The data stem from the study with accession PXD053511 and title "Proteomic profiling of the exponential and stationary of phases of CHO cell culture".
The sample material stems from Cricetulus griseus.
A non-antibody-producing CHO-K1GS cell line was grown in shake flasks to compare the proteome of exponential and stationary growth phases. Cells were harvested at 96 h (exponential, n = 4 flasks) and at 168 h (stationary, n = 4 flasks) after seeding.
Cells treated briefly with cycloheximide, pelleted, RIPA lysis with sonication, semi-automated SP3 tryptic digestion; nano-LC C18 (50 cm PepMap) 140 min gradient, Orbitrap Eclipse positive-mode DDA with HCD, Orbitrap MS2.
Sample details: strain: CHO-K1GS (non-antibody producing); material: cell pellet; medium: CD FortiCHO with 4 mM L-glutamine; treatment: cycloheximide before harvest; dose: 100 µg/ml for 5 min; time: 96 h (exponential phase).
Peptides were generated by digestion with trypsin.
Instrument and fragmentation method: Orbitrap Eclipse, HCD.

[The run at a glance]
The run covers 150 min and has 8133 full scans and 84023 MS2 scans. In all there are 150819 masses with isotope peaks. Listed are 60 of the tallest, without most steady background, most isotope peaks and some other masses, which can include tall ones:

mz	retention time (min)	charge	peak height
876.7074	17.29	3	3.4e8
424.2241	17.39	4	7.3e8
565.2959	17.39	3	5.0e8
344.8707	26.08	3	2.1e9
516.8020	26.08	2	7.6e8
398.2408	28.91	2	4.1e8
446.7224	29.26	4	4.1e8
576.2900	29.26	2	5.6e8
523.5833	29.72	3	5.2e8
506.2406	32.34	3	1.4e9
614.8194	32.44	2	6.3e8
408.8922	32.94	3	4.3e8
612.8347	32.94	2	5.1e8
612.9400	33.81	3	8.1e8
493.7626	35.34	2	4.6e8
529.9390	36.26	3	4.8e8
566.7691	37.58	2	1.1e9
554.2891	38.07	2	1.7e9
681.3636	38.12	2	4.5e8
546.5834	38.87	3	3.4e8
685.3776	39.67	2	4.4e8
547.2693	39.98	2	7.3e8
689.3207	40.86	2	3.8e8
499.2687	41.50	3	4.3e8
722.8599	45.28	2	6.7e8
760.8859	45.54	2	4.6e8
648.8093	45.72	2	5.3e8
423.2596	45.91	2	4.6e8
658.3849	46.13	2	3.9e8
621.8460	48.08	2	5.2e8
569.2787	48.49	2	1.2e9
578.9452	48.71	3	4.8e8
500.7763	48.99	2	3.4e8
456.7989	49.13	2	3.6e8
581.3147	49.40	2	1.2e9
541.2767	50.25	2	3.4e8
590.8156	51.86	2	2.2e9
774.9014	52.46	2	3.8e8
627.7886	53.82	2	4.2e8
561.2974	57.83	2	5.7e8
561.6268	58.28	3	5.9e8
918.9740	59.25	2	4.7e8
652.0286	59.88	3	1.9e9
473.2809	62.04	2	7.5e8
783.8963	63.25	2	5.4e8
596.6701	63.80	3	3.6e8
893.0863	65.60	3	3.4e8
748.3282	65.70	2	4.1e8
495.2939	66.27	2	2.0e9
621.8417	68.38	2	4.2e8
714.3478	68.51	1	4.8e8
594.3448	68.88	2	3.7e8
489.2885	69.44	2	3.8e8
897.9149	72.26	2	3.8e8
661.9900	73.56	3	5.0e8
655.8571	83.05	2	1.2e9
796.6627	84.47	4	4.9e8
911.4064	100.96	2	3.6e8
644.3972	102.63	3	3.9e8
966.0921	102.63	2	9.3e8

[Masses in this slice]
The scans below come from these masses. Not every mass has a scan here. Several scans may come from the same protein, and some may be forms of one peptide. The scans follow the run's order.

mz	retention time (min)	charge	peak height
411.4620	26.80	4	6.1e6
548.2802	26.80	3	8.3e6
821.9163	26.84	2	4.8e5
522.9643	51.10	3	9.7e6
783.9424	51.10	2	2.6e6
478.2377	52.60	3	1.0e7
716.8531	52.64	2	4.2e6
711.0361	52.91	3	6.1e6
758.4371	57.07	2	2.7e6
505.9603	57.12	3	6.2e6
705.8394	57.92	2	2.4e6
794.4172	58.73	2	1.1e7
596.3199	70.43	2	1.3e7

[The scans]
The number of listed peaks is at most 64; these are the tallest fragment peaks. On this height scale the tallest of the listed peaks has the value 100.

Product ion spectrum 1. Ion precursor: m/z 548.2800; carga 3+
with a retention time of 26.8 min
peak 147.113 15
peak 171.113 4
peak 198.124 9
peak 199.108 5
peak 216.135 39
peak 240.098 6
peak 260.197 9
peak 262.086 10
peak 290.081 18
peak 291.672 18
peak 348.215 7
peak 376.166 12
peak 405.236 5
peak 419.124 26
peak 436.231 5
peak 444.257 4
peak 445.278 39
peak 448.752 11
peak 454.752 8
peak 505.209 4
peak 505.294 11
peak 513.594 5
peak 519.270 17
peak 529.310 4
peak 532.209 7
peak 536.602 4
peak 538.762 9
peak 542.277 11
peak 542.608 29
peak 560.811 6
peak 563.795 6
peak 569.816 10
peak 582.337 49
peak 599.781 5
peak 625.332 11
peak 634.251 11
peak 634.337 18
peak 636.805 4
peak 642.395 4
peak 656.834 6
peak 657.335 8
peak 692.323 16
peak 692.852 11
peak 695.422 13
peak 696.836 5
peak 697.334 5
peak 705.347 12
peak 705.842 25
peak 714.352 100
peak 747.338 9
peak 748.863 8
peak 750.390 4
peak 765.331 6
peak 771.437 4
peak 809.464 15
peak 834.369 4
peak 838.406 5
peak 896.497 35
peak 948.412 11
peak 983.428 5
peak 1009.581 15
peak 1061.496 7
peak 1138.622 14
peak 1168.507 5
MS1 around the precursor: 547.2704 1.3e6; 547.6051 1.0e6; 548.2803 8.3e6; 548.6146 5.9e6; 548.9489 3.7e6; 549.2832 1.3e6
Marked peaks: 714.352 -> y12^2 | 582.337 -> y5 | 445.278 -> y4 | 216.135 -> b2 | 896.497 -> y8 | 542.608 -> precursor-NH3^3 | 419.124 -> internal-C(cam)EE | 705.842 -> y12-NH3^2 | 290.081 -> internal-C(cam)E | 291.672 -> y5^2 | 634.337 -> y11^2 | 519.270 -> y13^3 | 692.323 -> b12^2 | 809.464 -> y7 | 1009.581 -> y9 | 147.113 -> y1 | 1138.622 -> y10 | 695.422 -> y6 | 705.347 -> y12-H2O^2 | 376.166 -> b3 | 542.277 -> precursor-H2O^3 | 625.332 -> y11-H2O^2 | 948.412 -> b8 | 505.294 -> y9^2 | 634.251 -> b5 | 448.752 -> y8^2 | 569.816 -> y10^2 | 262.086 -> internal-C(cam)E-CO | 198.124 -> b2-H2O | 260.197 -> y2 | 747.338 -> b6 | 748.863 -> b13^2 | 532.209 -> internal-C(cam)EEL | 1061.496 -> b9 | 348.215 -> y6^2 | 560.811 -> y10-H2O^2 | 405.236 -> y7^2 | 599.781 -> b10^2 | 199.108 -> b2-NH3 | 436.231 -> internal-LHGQ | 505.209 -> b4 | 834.369 -> b7
ID: SKC(cam)EELSNLHGQLK
Conf.: very strong, 99%

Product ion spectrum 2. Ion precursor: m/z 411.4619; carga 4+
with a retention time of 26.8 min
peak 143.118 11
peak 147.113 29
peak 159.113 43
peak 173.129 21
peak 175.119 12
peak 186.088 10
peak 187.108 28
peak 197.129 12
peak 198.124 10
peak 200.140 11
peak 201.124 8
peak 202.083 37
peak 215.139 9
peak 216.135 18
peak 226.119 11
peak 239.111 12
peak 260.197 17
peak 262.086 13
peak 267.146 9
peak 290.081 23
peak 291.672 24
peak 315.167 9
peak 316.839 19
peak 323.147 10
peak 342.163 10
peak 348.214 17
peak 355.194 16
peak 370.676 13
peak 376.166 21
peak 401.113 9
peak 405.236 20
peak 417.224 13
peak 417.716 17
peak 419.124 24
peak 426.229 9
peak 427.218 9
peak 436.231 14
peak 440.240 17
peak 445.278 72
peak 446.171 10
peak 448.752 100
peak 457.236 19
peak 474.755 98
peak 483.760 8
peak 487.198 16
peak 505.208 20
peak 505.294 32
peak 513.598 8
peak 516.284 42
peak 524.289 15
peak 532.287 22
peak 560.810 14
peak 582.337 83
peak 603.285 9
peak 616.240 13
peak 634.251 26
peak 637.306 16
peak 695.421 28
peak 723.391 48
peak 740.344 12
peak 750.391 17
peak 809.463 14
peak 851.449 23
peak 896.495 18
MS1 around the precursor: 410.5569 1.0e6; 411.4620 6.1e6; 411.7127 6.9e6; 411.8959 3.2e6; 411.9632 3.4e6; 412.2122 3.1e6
The same neutral mass as scan 1, in a different charge state and at about the same time. The peaks in common include scan 1's y5^2, y6, y6^2, y7, y7^2, y8, y8^2 and y9^2.
Marked peaks: 448.752 -> y8^2 | 582.337 -> y5 | 445.278 -> y4 | 202.083 -> internal-SN | 505.294 -> y9^2 | 147.113 -> y1 | 695.421 -> y6 | 634.251 -> b5 | 291.672 -> y5^2 | 419.124 -> internal-C(cam)EE | 290.081 -> internal-C(cam)E | 173.129 -> internal-LS-CO | 376.166 -> b3 | 405.236 -> y7^2 | 505.208 -> b4 | 896.495 -> y8 | 216.135 -> b2 | 260.197 -> y2 | 440.240 -> y8-NH3^2 | 348.214 -> y6^2 | 487.198 -> b4-H2O | 436.231 -> internal-LHGQ | 809.463 -> y7 | 560.810 -> y10-H2O^2 | 262.086 -> internal-C(cam)E-CO | 616.240 -> b5-H2O | 740.344 -> b13-NH3^2 | 323.147 -> internal-HGQ | 186.088 -> internal-GQ | 198.124 -> b2-H2O | 401.113 -> internal-C(cam)EE-H2O | 315.167 -> internal-LSN | 201.124 -> internal-LS
ID: SKC(cam)EELSNLHGQLK
Conf.: very strong, 99%

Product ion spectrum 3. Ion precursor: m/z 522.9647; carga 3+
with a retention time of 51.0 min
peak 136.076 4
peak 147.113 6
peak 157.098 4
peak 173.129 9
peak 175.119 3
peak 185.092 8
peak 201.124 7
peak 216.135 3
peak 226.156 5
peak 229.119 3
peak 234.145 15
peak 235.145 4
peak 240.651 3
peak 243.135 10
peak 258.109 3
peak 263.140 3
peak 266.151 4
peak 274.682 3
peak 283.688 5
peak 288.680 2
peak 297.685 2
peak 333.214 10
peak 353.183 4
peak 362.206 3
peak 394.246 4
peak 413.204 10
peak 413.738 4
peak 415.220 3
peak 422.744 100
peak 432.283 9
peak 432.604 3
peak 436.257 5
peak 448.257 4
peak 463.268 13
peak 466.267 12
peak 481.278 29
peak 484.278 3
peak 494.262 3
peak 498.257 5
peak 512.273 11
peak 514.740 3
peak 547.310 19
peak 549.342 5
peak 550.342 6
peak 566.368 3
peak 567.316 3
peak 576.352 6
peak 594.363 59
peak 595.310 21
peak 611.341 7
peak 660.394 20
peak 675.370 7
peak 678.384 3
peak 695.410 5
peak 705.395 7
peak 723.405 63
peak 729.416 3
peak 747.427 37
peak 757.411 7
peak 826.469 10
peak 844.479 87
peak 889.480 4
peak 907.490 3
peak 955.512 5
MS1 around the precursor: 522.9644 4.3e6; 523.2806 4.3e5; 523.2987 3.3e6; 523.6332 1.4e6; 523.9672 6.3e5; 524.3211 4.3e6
Marked peaks: 422.744 -> y8^2 | 844.479 -> y8 | 723.405 -> b7 | 594.363 -> b6 | 747.427 -> y7 | 481.278 -> b5 | 595.310 -> internal-PPASLE | 660.394 -> y6 | 547.310 -> y5 | 234.145 -> y2 | 463.268 -> b5-H2O | 466.267 -> internal-PPASL | 512.273 -> internal-PSLDV | 413.204 -> internal-PSLD | 243.135 -> internal-LE | 826.469 -> y8-H2O | 333.214 -> y3 | 432.283 -> y4 | 173.129 -> internal-SL-CO | 185.092 -> internal-PS | 611.341 -> internal-PSLDVV | 201.124 -> internal-SL | 705.395 -> b7-H2O | 147.113 -> y1 | 576.352 -> b6-H2O | 226.156 -> b2 | 955.512 -> y9-H2O | 498.257 -> internal-PASLE | 695.410 -> a7 | 353.183 -> internal-PPAS | 157.098 -> internal-PS-CO | 889.480 -> b9-H2O | 413.738 -> y8-H2O^2 | 394.246 -> b4 | 266.151 -> internal-PPA | 362.206 -> b7^2 | 907.490 -> b9 | 229.119 -> internal-LD | 729.416 -> y7-H2O | 216.135 -> y2-H2O | 415.220 -> internal-SLDV | 566.368 -> a6 | 288.680 -> b6-H2O^2 | 297.685 -> b6^2
ID: KPPASLEPSLDVVSK
Conf.: very strong, 99%

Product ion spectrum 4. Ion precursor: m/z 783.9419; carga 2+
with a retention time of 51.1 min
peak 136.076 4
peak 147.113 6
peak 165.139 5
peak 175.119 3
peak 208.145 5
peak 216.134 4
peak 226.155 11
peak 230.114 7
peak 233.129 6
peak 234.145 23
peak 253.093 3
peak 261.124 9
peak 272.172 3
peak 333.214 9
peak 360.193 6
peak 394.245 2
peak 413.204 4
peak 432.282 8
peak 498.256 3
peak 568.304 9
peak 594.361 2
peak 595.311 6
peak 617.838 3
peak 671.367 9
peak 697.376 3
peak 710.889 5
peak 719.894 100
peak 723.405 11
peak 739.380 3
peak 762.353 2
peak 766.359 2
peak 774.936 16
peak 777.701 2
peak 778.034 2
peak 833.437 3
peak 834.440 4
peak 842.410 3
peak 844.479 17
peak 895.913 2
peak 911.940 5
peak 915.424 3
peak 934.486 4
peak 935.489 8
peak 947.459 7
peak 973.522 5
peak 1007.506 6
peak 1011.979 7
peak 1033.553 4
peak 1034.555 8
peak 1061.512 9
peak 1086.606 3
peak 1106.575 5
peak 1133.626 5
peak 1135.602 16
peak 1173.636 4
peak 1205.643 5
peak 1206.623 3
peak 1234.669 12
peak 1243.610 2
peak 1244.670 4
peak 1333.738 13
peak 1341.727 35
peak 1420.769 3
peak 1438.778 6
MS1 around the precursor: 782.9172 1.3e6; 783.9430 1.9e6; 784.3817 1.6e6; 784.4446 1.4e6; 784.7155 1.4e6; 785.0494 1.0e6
Same neutral mass as scan 3, in a different charge state and at about the same time. Recurring here: scan 3's b4, b6, b7, y1, y2, y3, y4 and y8.
Marked peaks: 719.894 -> y14^2 | 1341.727 -> y13 | 234.145 -> y2 | 844.479 -> y8 | 774.936 -> precursor-H2O^2 | 1135.602 -> b11 | 1333.738 -> b13 | 1234.669 -> b12 | 226.155 -> b2 | 723.405 -> b7 | 333.214 -> y3 | 568.304 -> b11^2 | 671.367 -> y13^2 | 432.282 -> y4 | 147.113 -> y1 | 595.311 -> internal-PPASLE | 1438.778 -> y14 | 208.145 -> b2-H2O | 710.889 -> b14^2 | 973.522 -> y9 | 1173.636 -> y11 | 413.204 -> internal-PSLD | 1244.670 -> y12 | 216.134 -> y2-H2O | 1086.606 -> y10 | 1420.769 -> b14 | 498.256 -> internal-PASLE | 617.838 -> b12^2 | 594.361 -> b6 | 394.245 -> b4
ID: KPPASLEPSLDVVSK
Conf.: very strong, 99%

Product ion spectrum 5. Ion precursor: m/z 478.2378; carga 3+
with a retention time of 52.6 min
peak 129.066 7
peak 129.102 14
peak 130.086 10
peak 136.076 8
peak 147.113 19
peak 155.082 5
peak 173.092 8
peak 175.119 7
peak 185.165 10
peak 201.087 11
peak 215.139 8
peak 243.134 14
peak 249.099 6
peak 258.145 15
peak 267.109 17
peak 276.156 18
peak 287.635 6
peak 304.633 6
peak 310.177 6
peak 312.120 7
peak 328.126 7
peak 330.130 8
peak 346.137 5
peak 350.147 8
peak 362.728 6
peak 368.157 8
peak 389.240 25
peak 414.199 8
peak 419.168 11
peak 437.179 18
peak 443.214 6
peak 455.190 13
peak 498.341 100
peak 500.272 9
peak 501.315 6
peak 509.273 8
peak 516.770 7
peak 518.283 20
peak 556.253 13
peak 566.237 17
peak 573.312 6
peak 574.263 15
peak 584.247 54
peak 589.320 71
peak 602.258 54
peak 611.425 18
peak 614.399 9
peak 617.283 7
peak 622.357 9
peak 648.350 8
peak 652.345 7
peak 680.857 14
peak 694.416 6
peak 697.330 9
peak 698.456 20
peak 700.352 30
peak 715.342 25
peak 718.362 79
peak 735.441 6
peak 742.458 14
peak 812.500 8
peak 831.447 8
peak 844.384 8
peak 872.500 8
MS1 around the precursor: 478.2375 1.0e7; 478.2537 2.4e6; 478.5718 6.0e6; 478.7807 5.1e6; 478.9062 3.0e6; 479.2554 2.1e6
Marked peaks: 718.362 -> y6 | 589.320 -> y5 | 602.258 -> b5 | 584.247 -> b5-H2O | 700.352 -> y6-H2O | 389.240 -> y3 | 715.342 -> b6 | 518.283 -> y4 | 147.113 -> y1 | 437.179 -> b4-H2O | 276.156 -> y2 | 267.109 -> b2 | 258.145 -> y2-H2O | 574.263 -> a5 | 129.102 -> y1-H2O | 243.134 -> internal-LE | 455.190 -> b4 | 201.087 -> internal-EA | 130.086 -> y1-NH3 | 697.330 -> b6-H2O | 500.272 -> y4-H2O | 173.092 -> internal-EA-CO | 368.157 -> b3 | 844.384 -> b7 | 215.139 -> internal-LE-CO | 330.130 -> internal-EAE | 831.447 -> y7 | 350.147 -> b3-H2O | 312.120 -> internal-EAE-H2O | 443.214 -> internal-LEAE | 249.099 -> b2-H2O
ID: EHTSFLEAELEK
Conf.: very strong, 99%
Probably mixed in: AGGTLC(cam)HILGAAYK (3+), giving 129.066 -> b2 | 310.177 -> y2 | 509.273 -> y5 | 622.357 -> y6 | 735.441 -> y7 | 872.500 -> y8

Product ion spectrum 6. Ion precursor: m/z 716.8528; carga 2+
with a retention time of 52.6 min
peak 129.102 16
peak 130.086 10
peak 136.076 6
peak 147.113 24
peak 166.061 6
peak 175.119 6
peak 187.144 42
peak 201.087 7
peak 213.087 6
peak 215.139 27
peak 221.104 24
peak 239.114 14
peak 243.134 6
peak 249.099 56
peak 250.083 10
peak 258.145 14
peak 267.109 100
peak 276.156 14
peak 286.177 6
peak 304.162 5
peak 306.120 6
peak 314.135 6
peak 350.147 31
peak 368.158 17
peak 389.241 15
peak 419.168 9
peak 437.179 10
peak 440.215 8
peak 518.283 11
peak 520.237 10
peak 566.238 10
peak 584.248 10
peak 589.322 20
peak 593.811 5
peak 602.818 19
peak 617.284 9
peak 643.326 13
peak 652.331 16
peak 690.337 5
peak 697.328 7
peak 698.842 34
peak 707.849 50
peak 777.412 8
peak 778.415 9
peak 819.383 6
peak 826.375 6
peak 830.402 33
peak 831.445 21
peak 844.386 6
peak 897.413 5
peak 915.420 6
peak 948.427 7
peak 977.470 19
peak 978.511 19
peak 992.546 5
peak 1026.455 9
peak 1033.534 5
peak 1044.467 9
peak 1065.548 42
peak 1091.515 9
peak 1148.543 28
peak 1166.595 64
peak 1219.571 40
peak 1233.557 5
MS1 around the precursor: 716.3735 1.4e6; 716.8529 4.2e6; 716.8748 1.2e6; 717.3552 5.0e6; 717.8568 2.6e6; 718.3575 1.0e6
Same neutral mass as scan 5, in a different charge state and at about the same time. Recurring here: scan 5's b3, b7, y1, y2, y3, y4, y5 and y7.
Marked peaks: 267.109 -> b2 | 1166.595 -> y10 | 249.099 -> b2-H2O | 707.849 -> precursor-H2O^2 | 1065.548 -> y9 | 350.147 -> b3-H2O | 147.113 -> y1 | 831.445 -> y7 | 589.322 -> y5 | 978.511 -> y8 | 368.158 -> b3 | 652.331 -> y11^2 | 129.102 -> y1-H2O | 389.241 -> y3 | 276.156 -> y2 | 239.114 -> a2 | 258.145 -> y2-H2O | 643.326 -> y11-H2O^2 | 518.283 -> y4 | 584.248 -> b5-H2O | 437.179 -> b4-H2O | 130.086 -> y1-NH3 | 1026.455 -> b9-H2O | 1044.467 -> b9 | 201.087 -> internal-EA | 697.328 -> b6-H2O | 844.386 -> b7 | 243.134 -> internal-LE | 915.420 -> b8 | 826.375 -> b7-H2O | 897.413 -> b8-H2O
ID: EHTSFLEAELEK
Conf.: very strong, 99%
Probably mixed in: TLAGNFNPVSEER (2+), giving 175.119 -> y1 | 215.139 -> b2 | 286.177 -> b3 | 304.162 -> y2 | 520.237 -> y4 | 830.402 -> y7 | 977.470 -> y8 | 1091.515 -> y9 | 1148.543 -> y10 | 1219.571 -> y11

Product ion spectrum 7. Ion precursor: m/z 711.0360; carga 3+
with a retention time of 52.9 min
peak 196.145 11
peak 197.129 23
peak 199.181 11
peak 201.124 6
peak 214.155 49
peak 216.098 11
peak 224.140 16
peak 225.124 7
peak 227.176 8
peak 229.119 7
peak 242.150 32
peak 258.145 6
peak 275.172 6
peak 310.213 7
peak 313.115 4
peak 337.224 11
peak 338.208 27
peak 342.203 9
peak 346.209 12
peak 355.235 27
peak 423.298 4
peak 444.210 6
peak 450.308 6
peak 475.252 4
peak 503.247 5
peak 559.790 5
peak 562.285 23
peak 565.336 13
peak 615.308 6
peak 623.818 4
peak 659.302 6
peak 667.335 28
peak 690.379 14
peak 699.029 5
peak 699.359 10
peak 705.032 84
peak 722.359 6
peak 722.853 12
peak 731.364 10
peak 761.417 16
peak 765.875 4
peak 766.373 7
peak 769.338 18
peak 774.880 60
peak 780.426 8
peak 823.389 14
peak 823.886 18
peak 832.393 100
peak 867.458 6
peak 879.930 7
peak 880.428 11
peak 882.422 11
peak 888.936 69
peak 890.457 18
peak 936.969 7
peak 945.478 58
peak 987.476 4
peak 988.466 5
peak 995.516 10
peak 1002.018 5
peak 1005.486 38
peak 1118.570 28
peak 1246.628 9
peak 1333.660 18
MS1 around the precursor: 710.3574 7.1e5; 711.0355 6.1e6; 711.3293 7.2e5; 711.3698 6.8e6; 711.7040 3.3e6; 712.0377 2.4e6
Marked peaks: 832.393 -> y15^2 | 705.032 -> precursor-H2O^3 | 888.936 -> y16^2 | 774.880 -> y14^2 | 945.478 -> y17^2 | 214.155 -> a2 | 1005.486 -> y9 | 242.150 -> b2 | 1118.570 -> y10 | 667.335 -> y12^2 | 338.208 -> b3-NH3 | 355.235 -> b3 | 562.285 -> y5 | 1333.660 -> y12 | 890.457 -> y8 | 823.886 -> y15-NH3^2 | 224.140 -> b2-H2O | 761.417 -> y7 | 690.379 -> y6 | 823.389 -> y15-H2O^2 | 565.336 -> b5-H2O | 346.209 -> y3 | 722.853 -> y13-NH3^2 | 216.098 -> internal-SQ | 337.224 -> b3-H2O | 199.181 -> internal-LL-CO | 880.428 -> y16-NH3^2 | 995.516 -> b9-H2O | 731.364 -> y13^2 | 1246.628 -> y11 | 342.203 -> internal-LLD | 227.176 -> internal-LL | 780.426 -> b7-H2O | 225.124 -> b2-NH3 | 229.119 -> internal-LD | 936.969 -> y17-NH3^2 | 766.373 -> y14-NH3^2 | 879.930 -> y16-H2O^2 | 722.359 -> y13-H2O^2 | 450.308 -> b4-H2O | 275.172 -> y2 | 201.124 -> internal-LD-CO | 615.308 -> y11-NH3^2 | 258.145 -> y2-NH3 | 867.458 -> b8-H2O | 444.210 -> internal-LDSQ | 503.247 -> y9^2 | 1002.018 -> y18^2 | 559.790 -> y10^2 | 988.466 -> y9-NH3 | 475.252 -> y4 | 765.875 -> y14-H2O^2 | 987.476 -> y9-H2O | 623.818 -> y11^2
ID: QLLLDSQSQLDEAKSEAQK
Conf.: very strong, 99%

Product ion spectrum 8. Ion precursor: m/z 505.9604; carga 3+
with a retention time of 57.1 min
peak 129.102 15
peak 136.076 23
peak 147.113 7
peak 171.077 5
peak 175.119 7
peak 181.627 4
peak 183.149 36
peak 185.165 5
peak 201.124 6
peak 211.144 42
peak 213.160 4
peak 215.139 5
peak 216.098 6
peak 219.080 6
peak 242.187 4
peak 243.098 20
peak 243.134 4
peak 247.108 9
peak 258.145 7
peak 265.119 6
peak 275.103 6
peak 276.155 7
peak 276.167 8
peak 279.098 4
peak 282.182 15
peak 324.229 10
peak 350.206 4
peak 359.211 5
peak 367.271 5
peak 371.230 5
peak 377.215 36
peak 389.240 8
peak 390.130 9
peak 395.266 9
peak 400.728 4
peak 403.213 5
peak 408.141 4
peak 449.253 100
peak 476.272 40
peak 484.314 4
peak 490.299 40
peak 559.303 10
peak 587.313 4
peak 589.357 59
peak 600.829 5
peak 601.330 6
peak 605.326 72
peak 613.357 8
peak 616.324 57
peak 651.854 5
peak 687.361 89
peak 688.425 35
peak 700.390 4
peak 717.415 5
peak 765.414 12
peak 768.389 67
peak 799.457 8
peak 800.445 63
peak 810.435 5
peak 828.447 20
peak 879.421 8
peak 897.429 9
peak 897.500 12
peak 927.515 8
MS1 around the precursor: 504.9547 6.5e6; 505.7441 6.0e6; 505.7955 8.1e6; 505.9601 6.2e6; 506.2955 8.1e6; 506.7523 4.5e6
Marked peaks: 589.357 -> y5 | 476.272 -> y4 | 688.425 -> y6 | 828.447 -> b7 | 129.102 -> y1-H2O | 389.240 -> y3 | 613.357 -> b5 | 799.457 -> y7-NH3 | 927.515 -> b8 | 258.145 -> y2-H2O | 147.113 -> y1 | 276.155 -> y2 | 810.435 -> b7-H2O | 371.230 -> b3 | 242.187 -> b2 | 700.390 -> b6 | 484.314 -> b4
ID: LKELESQVLSLEK
Conf.: very strong, 99%
Probably mixed in: LPLAGGVMPR (2+), giving 175.119 -> y1 | 211.144 -> b2 | 324.229 -> b3 | 395.266 -> b4 | 403.213 -> y3 | 559.303 -> y5 | 616.324 -> y6 | 687.361 -> y7 | 800.445 -> y8 | 897.500 -> y9

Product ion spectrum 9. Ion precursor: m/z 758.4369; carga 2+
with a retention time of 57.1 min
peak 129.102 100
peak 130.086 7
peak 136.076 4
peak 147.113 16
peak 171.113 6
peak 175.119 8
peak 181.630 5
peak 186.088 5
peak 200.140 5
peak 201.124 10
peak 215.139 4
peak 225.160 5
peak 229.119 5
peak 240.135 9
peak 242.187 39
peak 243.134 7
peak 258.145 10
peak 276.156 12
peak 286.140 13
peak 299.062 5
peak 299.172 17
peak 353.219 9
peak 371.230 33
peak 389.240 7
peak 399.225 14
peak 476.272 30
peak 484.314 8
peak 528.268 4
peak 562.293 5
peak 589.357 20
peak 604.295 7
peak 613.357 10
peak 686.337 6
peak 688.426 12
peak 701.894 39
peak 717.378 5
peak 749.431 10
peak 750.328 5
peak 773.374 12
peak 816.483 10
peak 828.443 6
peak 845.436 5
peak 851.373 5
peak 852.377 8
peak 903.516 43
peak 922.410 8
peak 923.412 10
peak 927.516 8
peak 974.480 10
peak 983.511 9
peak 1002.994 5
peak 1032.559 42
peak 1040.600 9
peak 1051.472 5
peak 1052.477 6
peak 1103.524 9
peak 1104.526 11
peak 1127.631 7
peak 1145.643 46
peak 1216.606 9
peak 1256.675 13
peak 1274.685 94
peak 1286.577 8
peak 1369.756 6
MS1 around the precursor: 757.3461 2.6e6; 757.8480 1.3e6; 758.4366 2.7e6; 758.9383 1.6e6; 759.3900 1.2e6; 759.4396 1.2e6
The same neutral mass as scan 8, at another charge and at about the same time. Recurring here: scan 8's b7, b8, y1, y2, y3, y4, y5 and y6.
Marked peaks: 129.102 -> y1-H2O | 1274.685 -> y11 | 1145.643 -> y10 | 903.516 -> y8 | 1032.559 -> y9 | 701.894 -> y12^2 | 242.187 -> b2 | 371.230 -> b3 | 476.272 -> y4 | 589.357 -> y5 | 147.113 -> y1 | 1256.675 -> y11-H2O | 276.156 -> y2 | 688.426 -> y6 | 258.145 -> y2-H2O | 201.124 -> internal-LS | 613.357 -> b5 | 816.483 -> y7 | 749.431 -> precursor-H2O^2 | 1040.600 -> b9 | 353.219 -> b3-H2O | 927.516 -> b8 | 484.314 -> b4 | 389.240 -> y3 | 1127.631 -> b10 | 130.086 -> y1-NH3 | 243.134 -> internal-EL | 828.443 -> b7 | 1369.756 -> b12 | 225.160 -> b2-NH3 | 215.139 -> internal-EL-CO
ID: LKELESQVLSLEK
Conf.: very strong, 99%
Probably mixed in: IGQLEEQLEQEAK (2+), giving 171.113 -> b2 | 299.172 -> b3 | 604.295 -> y5 | 717.378 -> y6 | 845.436 -> y7 | 974.480 -> y8 | 1103.524 -> y9 | 1216.606 -> y10

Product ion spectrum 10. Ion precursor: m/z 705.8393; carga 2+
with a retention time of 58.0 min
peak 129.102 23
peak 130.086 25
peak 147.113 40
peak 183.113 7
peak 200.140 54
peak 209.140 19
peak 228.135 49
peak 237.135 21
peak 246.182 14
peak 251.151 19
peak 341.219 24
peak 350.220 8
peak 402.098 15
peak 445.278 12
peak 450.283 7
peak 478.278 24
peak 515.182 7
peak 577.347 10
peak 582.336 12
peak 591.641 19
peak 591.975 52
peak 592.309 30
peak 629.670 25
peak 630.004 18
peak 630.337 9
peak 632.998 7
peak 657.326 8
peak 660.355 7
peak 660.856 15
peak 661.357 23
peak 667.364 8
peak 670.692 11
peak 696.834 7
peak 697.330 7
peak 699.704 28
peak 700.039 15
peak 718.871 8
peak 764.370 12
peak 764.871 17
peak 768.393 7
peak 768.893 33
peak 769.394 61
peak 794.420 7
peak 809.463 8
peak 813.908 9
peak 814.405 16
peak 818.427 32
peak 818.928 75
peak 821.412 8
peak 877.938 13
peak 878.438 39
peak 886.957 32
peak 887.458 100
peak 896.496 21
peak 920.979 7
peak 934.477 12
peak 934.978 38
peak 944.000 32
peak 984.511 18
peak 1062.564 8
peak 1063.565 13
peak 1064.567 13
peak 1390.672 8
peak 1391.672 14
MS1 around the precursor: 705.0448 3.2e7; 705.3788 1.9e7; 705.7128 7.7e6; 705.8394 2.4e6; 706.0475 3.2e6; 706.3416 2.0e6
Marked peaks: 147.113 -> y1 | 130.086 -> y1-NH3 | 129.102 -> y1-H2O | 896.496 -> y8 | 402.098 -> b3 | 582.336 -> y5 | 445.278 -> y4 | 809.463 -> y7 | 697.330 -> precursor-NH3^2 | 696.834 -> precursor-H2O^2 | 515.182 -> b4
ID: C(pyrocam)EELSNLHGQLK
Conf.: weak, 40%

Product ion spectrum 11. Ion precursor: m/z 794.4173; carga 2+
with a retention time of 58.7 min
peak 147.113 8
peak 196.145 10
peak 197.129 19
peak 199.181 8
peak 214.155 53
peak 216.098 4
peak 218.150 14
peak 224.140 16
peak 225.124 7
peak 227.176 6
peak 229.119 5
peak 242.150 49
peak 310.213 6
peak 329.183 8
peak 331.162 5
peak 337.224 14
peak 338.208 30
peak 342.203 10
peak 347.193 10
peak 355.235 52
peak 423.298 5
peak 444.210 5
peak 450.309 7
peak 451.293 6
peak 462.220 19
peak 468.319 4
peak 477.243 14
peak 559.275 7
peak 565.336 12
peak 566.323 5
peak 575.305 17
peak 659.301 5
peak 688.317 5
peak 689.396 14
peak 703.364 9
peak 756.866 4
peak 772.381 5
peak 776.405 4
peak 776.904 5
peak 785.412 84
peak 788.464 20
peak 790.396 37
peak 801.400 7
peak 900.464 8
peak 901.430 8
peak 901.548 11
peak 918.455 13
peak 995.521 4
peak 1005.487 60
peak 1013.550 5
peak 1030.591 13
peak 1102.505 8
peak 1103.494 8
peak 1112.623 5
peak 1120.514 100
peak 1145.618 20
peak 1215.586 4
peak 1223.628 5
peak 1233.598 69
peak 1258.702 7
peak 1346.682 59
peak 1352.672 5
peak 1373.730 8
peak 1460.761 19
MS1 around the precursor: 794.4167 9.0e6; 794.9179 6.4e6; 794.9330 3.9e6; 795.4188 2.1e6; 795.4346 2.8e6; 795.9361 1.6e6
Against scan 7, this peptide measures about 543.27 Da lighter. The peaks in common include that scan's b2 and b3. Shifted by that mass: scan 7's y6 to 147.113 (y1 here), y7 to 218.150 (y2 here), y8 to 347.193 (y3 here), y9 to 462.220 (y4 here), y10 to 575.305 (y5 here).
Marked peaks: 1120.514 -> y10 | 785.412 -> precursor-H2O^2 | 1233.598 -> y11 | 1005.487 -> y9 | 1346.682 -> y12 | 214.155 -> a2 | 355.235 -> b3 | 242.150 -> b2 | 790.396 -> y7 | 338.208 -> b3-NH3 | 462.220 -> y4 | 575.305 -> y5 | 224.140 -> b2-H2O | 218.150 -> y2 | 337.224 -> b3-H2O | 918.455 -> y8 | 565.336 -> b5-H2O | 342.203 -> internal-LLD | 347.193 -> y3 | 703.364 -> y6 | 1102.505 -> y10-H2O | 329.183 -> y3-H2O | 901.430 -> y8-NH3 | 1103.494 -> y10-NH3 | 199.181 -> internal-LL-CO | 147.113 -> y1 | 225.124 -> b2-NH3 | 450.309 -> b4-H2O | 227.176 -> internal-LL | 451.293 -> b4-NH3 | 444.210 -> y4-H2O | 1352.672 -> b12-H2O | 566.323 -> b5-NH3 | 772.381 -> y7-H2O | 229.119 -> internal-LD | 1223.628 -> b11-H2O | 1215.586 -> y11-H2O | 216.098 -> internal-SQ | 468.319 -> b4 | 995.521 -> b9-H2O
ID: QLLLDSQSQLDEAK
Conf.: very strong, 99%
Probably mixed in: KSDIDEIVLVGGSTR (2+), giving 331.162 -> b3 | 477.243 -> y5 | 559.275 -> b5 | 688.317 -> b6 | 689.396 -> y7 | 788.464 -> y8 | 801.400 -> b7 | 900.464 -> b8 | 901.548 -> y9 | 1013.550 -> b9 | 1030.591 -> y10 | 1112.623 -> b10 | 1145.618 -> y11 | 1258.702 -> y12 | 1373.730 -> y13 | 1460.761 -> y14

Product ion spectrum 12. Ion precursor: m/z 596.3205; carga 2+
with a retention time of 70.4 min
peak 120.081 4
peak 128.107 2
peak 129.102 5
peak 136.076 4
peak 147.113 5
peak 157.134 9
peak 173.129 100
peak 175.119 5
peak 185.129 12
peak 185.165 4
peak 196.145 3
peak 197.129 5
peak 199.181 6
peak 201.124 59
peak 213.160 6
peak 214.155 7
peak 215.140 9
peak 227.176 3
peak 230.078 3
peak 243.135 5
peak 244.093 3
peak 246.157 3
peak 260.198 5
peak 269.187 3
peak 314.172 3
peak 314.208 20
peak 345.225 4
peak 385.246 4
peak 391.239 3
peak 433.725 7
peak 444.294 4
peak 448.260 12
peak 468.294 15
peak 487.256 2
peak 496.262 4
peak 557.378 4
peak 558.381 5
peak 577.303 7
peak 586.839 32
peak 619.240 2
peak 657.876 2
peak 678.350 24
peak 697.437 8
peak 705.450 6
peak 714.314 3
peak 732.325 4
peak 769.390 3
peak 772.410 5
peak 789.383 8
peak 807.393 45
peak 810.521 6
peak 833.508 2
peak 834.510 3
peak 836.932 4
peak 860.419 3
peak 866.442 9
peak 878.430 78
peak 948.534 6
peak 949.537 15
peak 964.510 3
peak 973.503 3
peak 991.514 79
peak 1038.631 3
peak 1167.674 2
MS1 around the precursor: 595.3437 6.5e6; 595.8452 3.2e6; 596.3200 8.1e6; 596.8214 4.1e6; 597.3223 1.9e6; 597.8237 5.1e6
Marked peaks: 173.129 -> a2 | 991.514 -> y9 | 878.430 -> y8 | 201.124 -> b2 | 807.393 -> y7 | 678.350 -> y6 | 314.208 -> b3 | 448.260 -> y4 | 185.129 -> internal-LA | 157.134 -> internal-LA-CO | 789.383 -> y7-H2O | 577.303 -> y5 | 199.181 -> internal-IL-CO | 260.198 -> y2 | 129.102 -> y1-H2O | 147.113 -> y1 | 496.262 -> y9^2 | 385.246 -> b4 | 860.419 -> y8-H2O | 227.176 -> internal-IL | 973.503 -> y9-H2O | 391.239 -> y3 | 314.172 -> internal-LAE | 487.256 -> y9-H2O^2
ID: SILAETEGMLK
Conf.: very strong, 99%
Probably mixed in: IEDNFEDIITKPPVR (3+), giving 175.119 -> y1 | 243.135 -> b2 | 468.294 -> y4 | 697.437 -> y6 | 810.521 -> y7 | 1038.631 -> y9 | 1167.674 -> y10

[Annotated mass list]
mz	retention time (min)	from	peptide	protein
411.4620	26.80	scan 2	SKC(cam)EELSNLHGQLK	Rrbp1
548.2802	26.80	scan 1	SKC(cam)EELSNLHGQLK	Rrbp1
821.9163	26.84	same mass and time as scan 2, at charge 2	SKC(cam)EELSNLHGQLK	Rrbp1
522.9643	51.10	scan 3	KPPASLEPSLDVVSK	Rrbp1
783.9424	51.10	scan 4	KPPASLEPSLDVVSK	Rrbp1
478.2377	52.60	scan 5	EHTSFLEAELEK	Rrbp1
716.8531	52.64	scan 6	EHTSFLEAELEK	Rrbp1
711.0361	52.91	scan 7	QLLLDSQSQLDEAKSEAQK	Rrbp1
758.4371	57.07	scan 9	LKELESQVLSLEK	Rrbp1
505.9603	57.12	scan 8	LKELESQVLSLEK	Rrbp1
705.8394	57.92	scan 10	C(pyrocam)EELSNLHGQLK (only a guess)	Rrbp1, if the peptide is right
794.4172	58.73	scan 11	QLLLDSQSQLDEAK	Rrbp1
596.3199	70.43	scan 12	SILAETEGMLK	Rrbp1

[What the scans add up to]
- Scans 1, 2, 3, 4, 5, 6, 7, 8, 9, 11 and 12: 7 peptides of Ribosome-binding protein 1 (Rrbp1, A0A9J7G634). These scans cover residues 1053-1066, 1108-1120, 1218-1232, 1252-1262, 1315-1326 and 1347-1365 of its 1526 residues. Scan 10 may belong here too.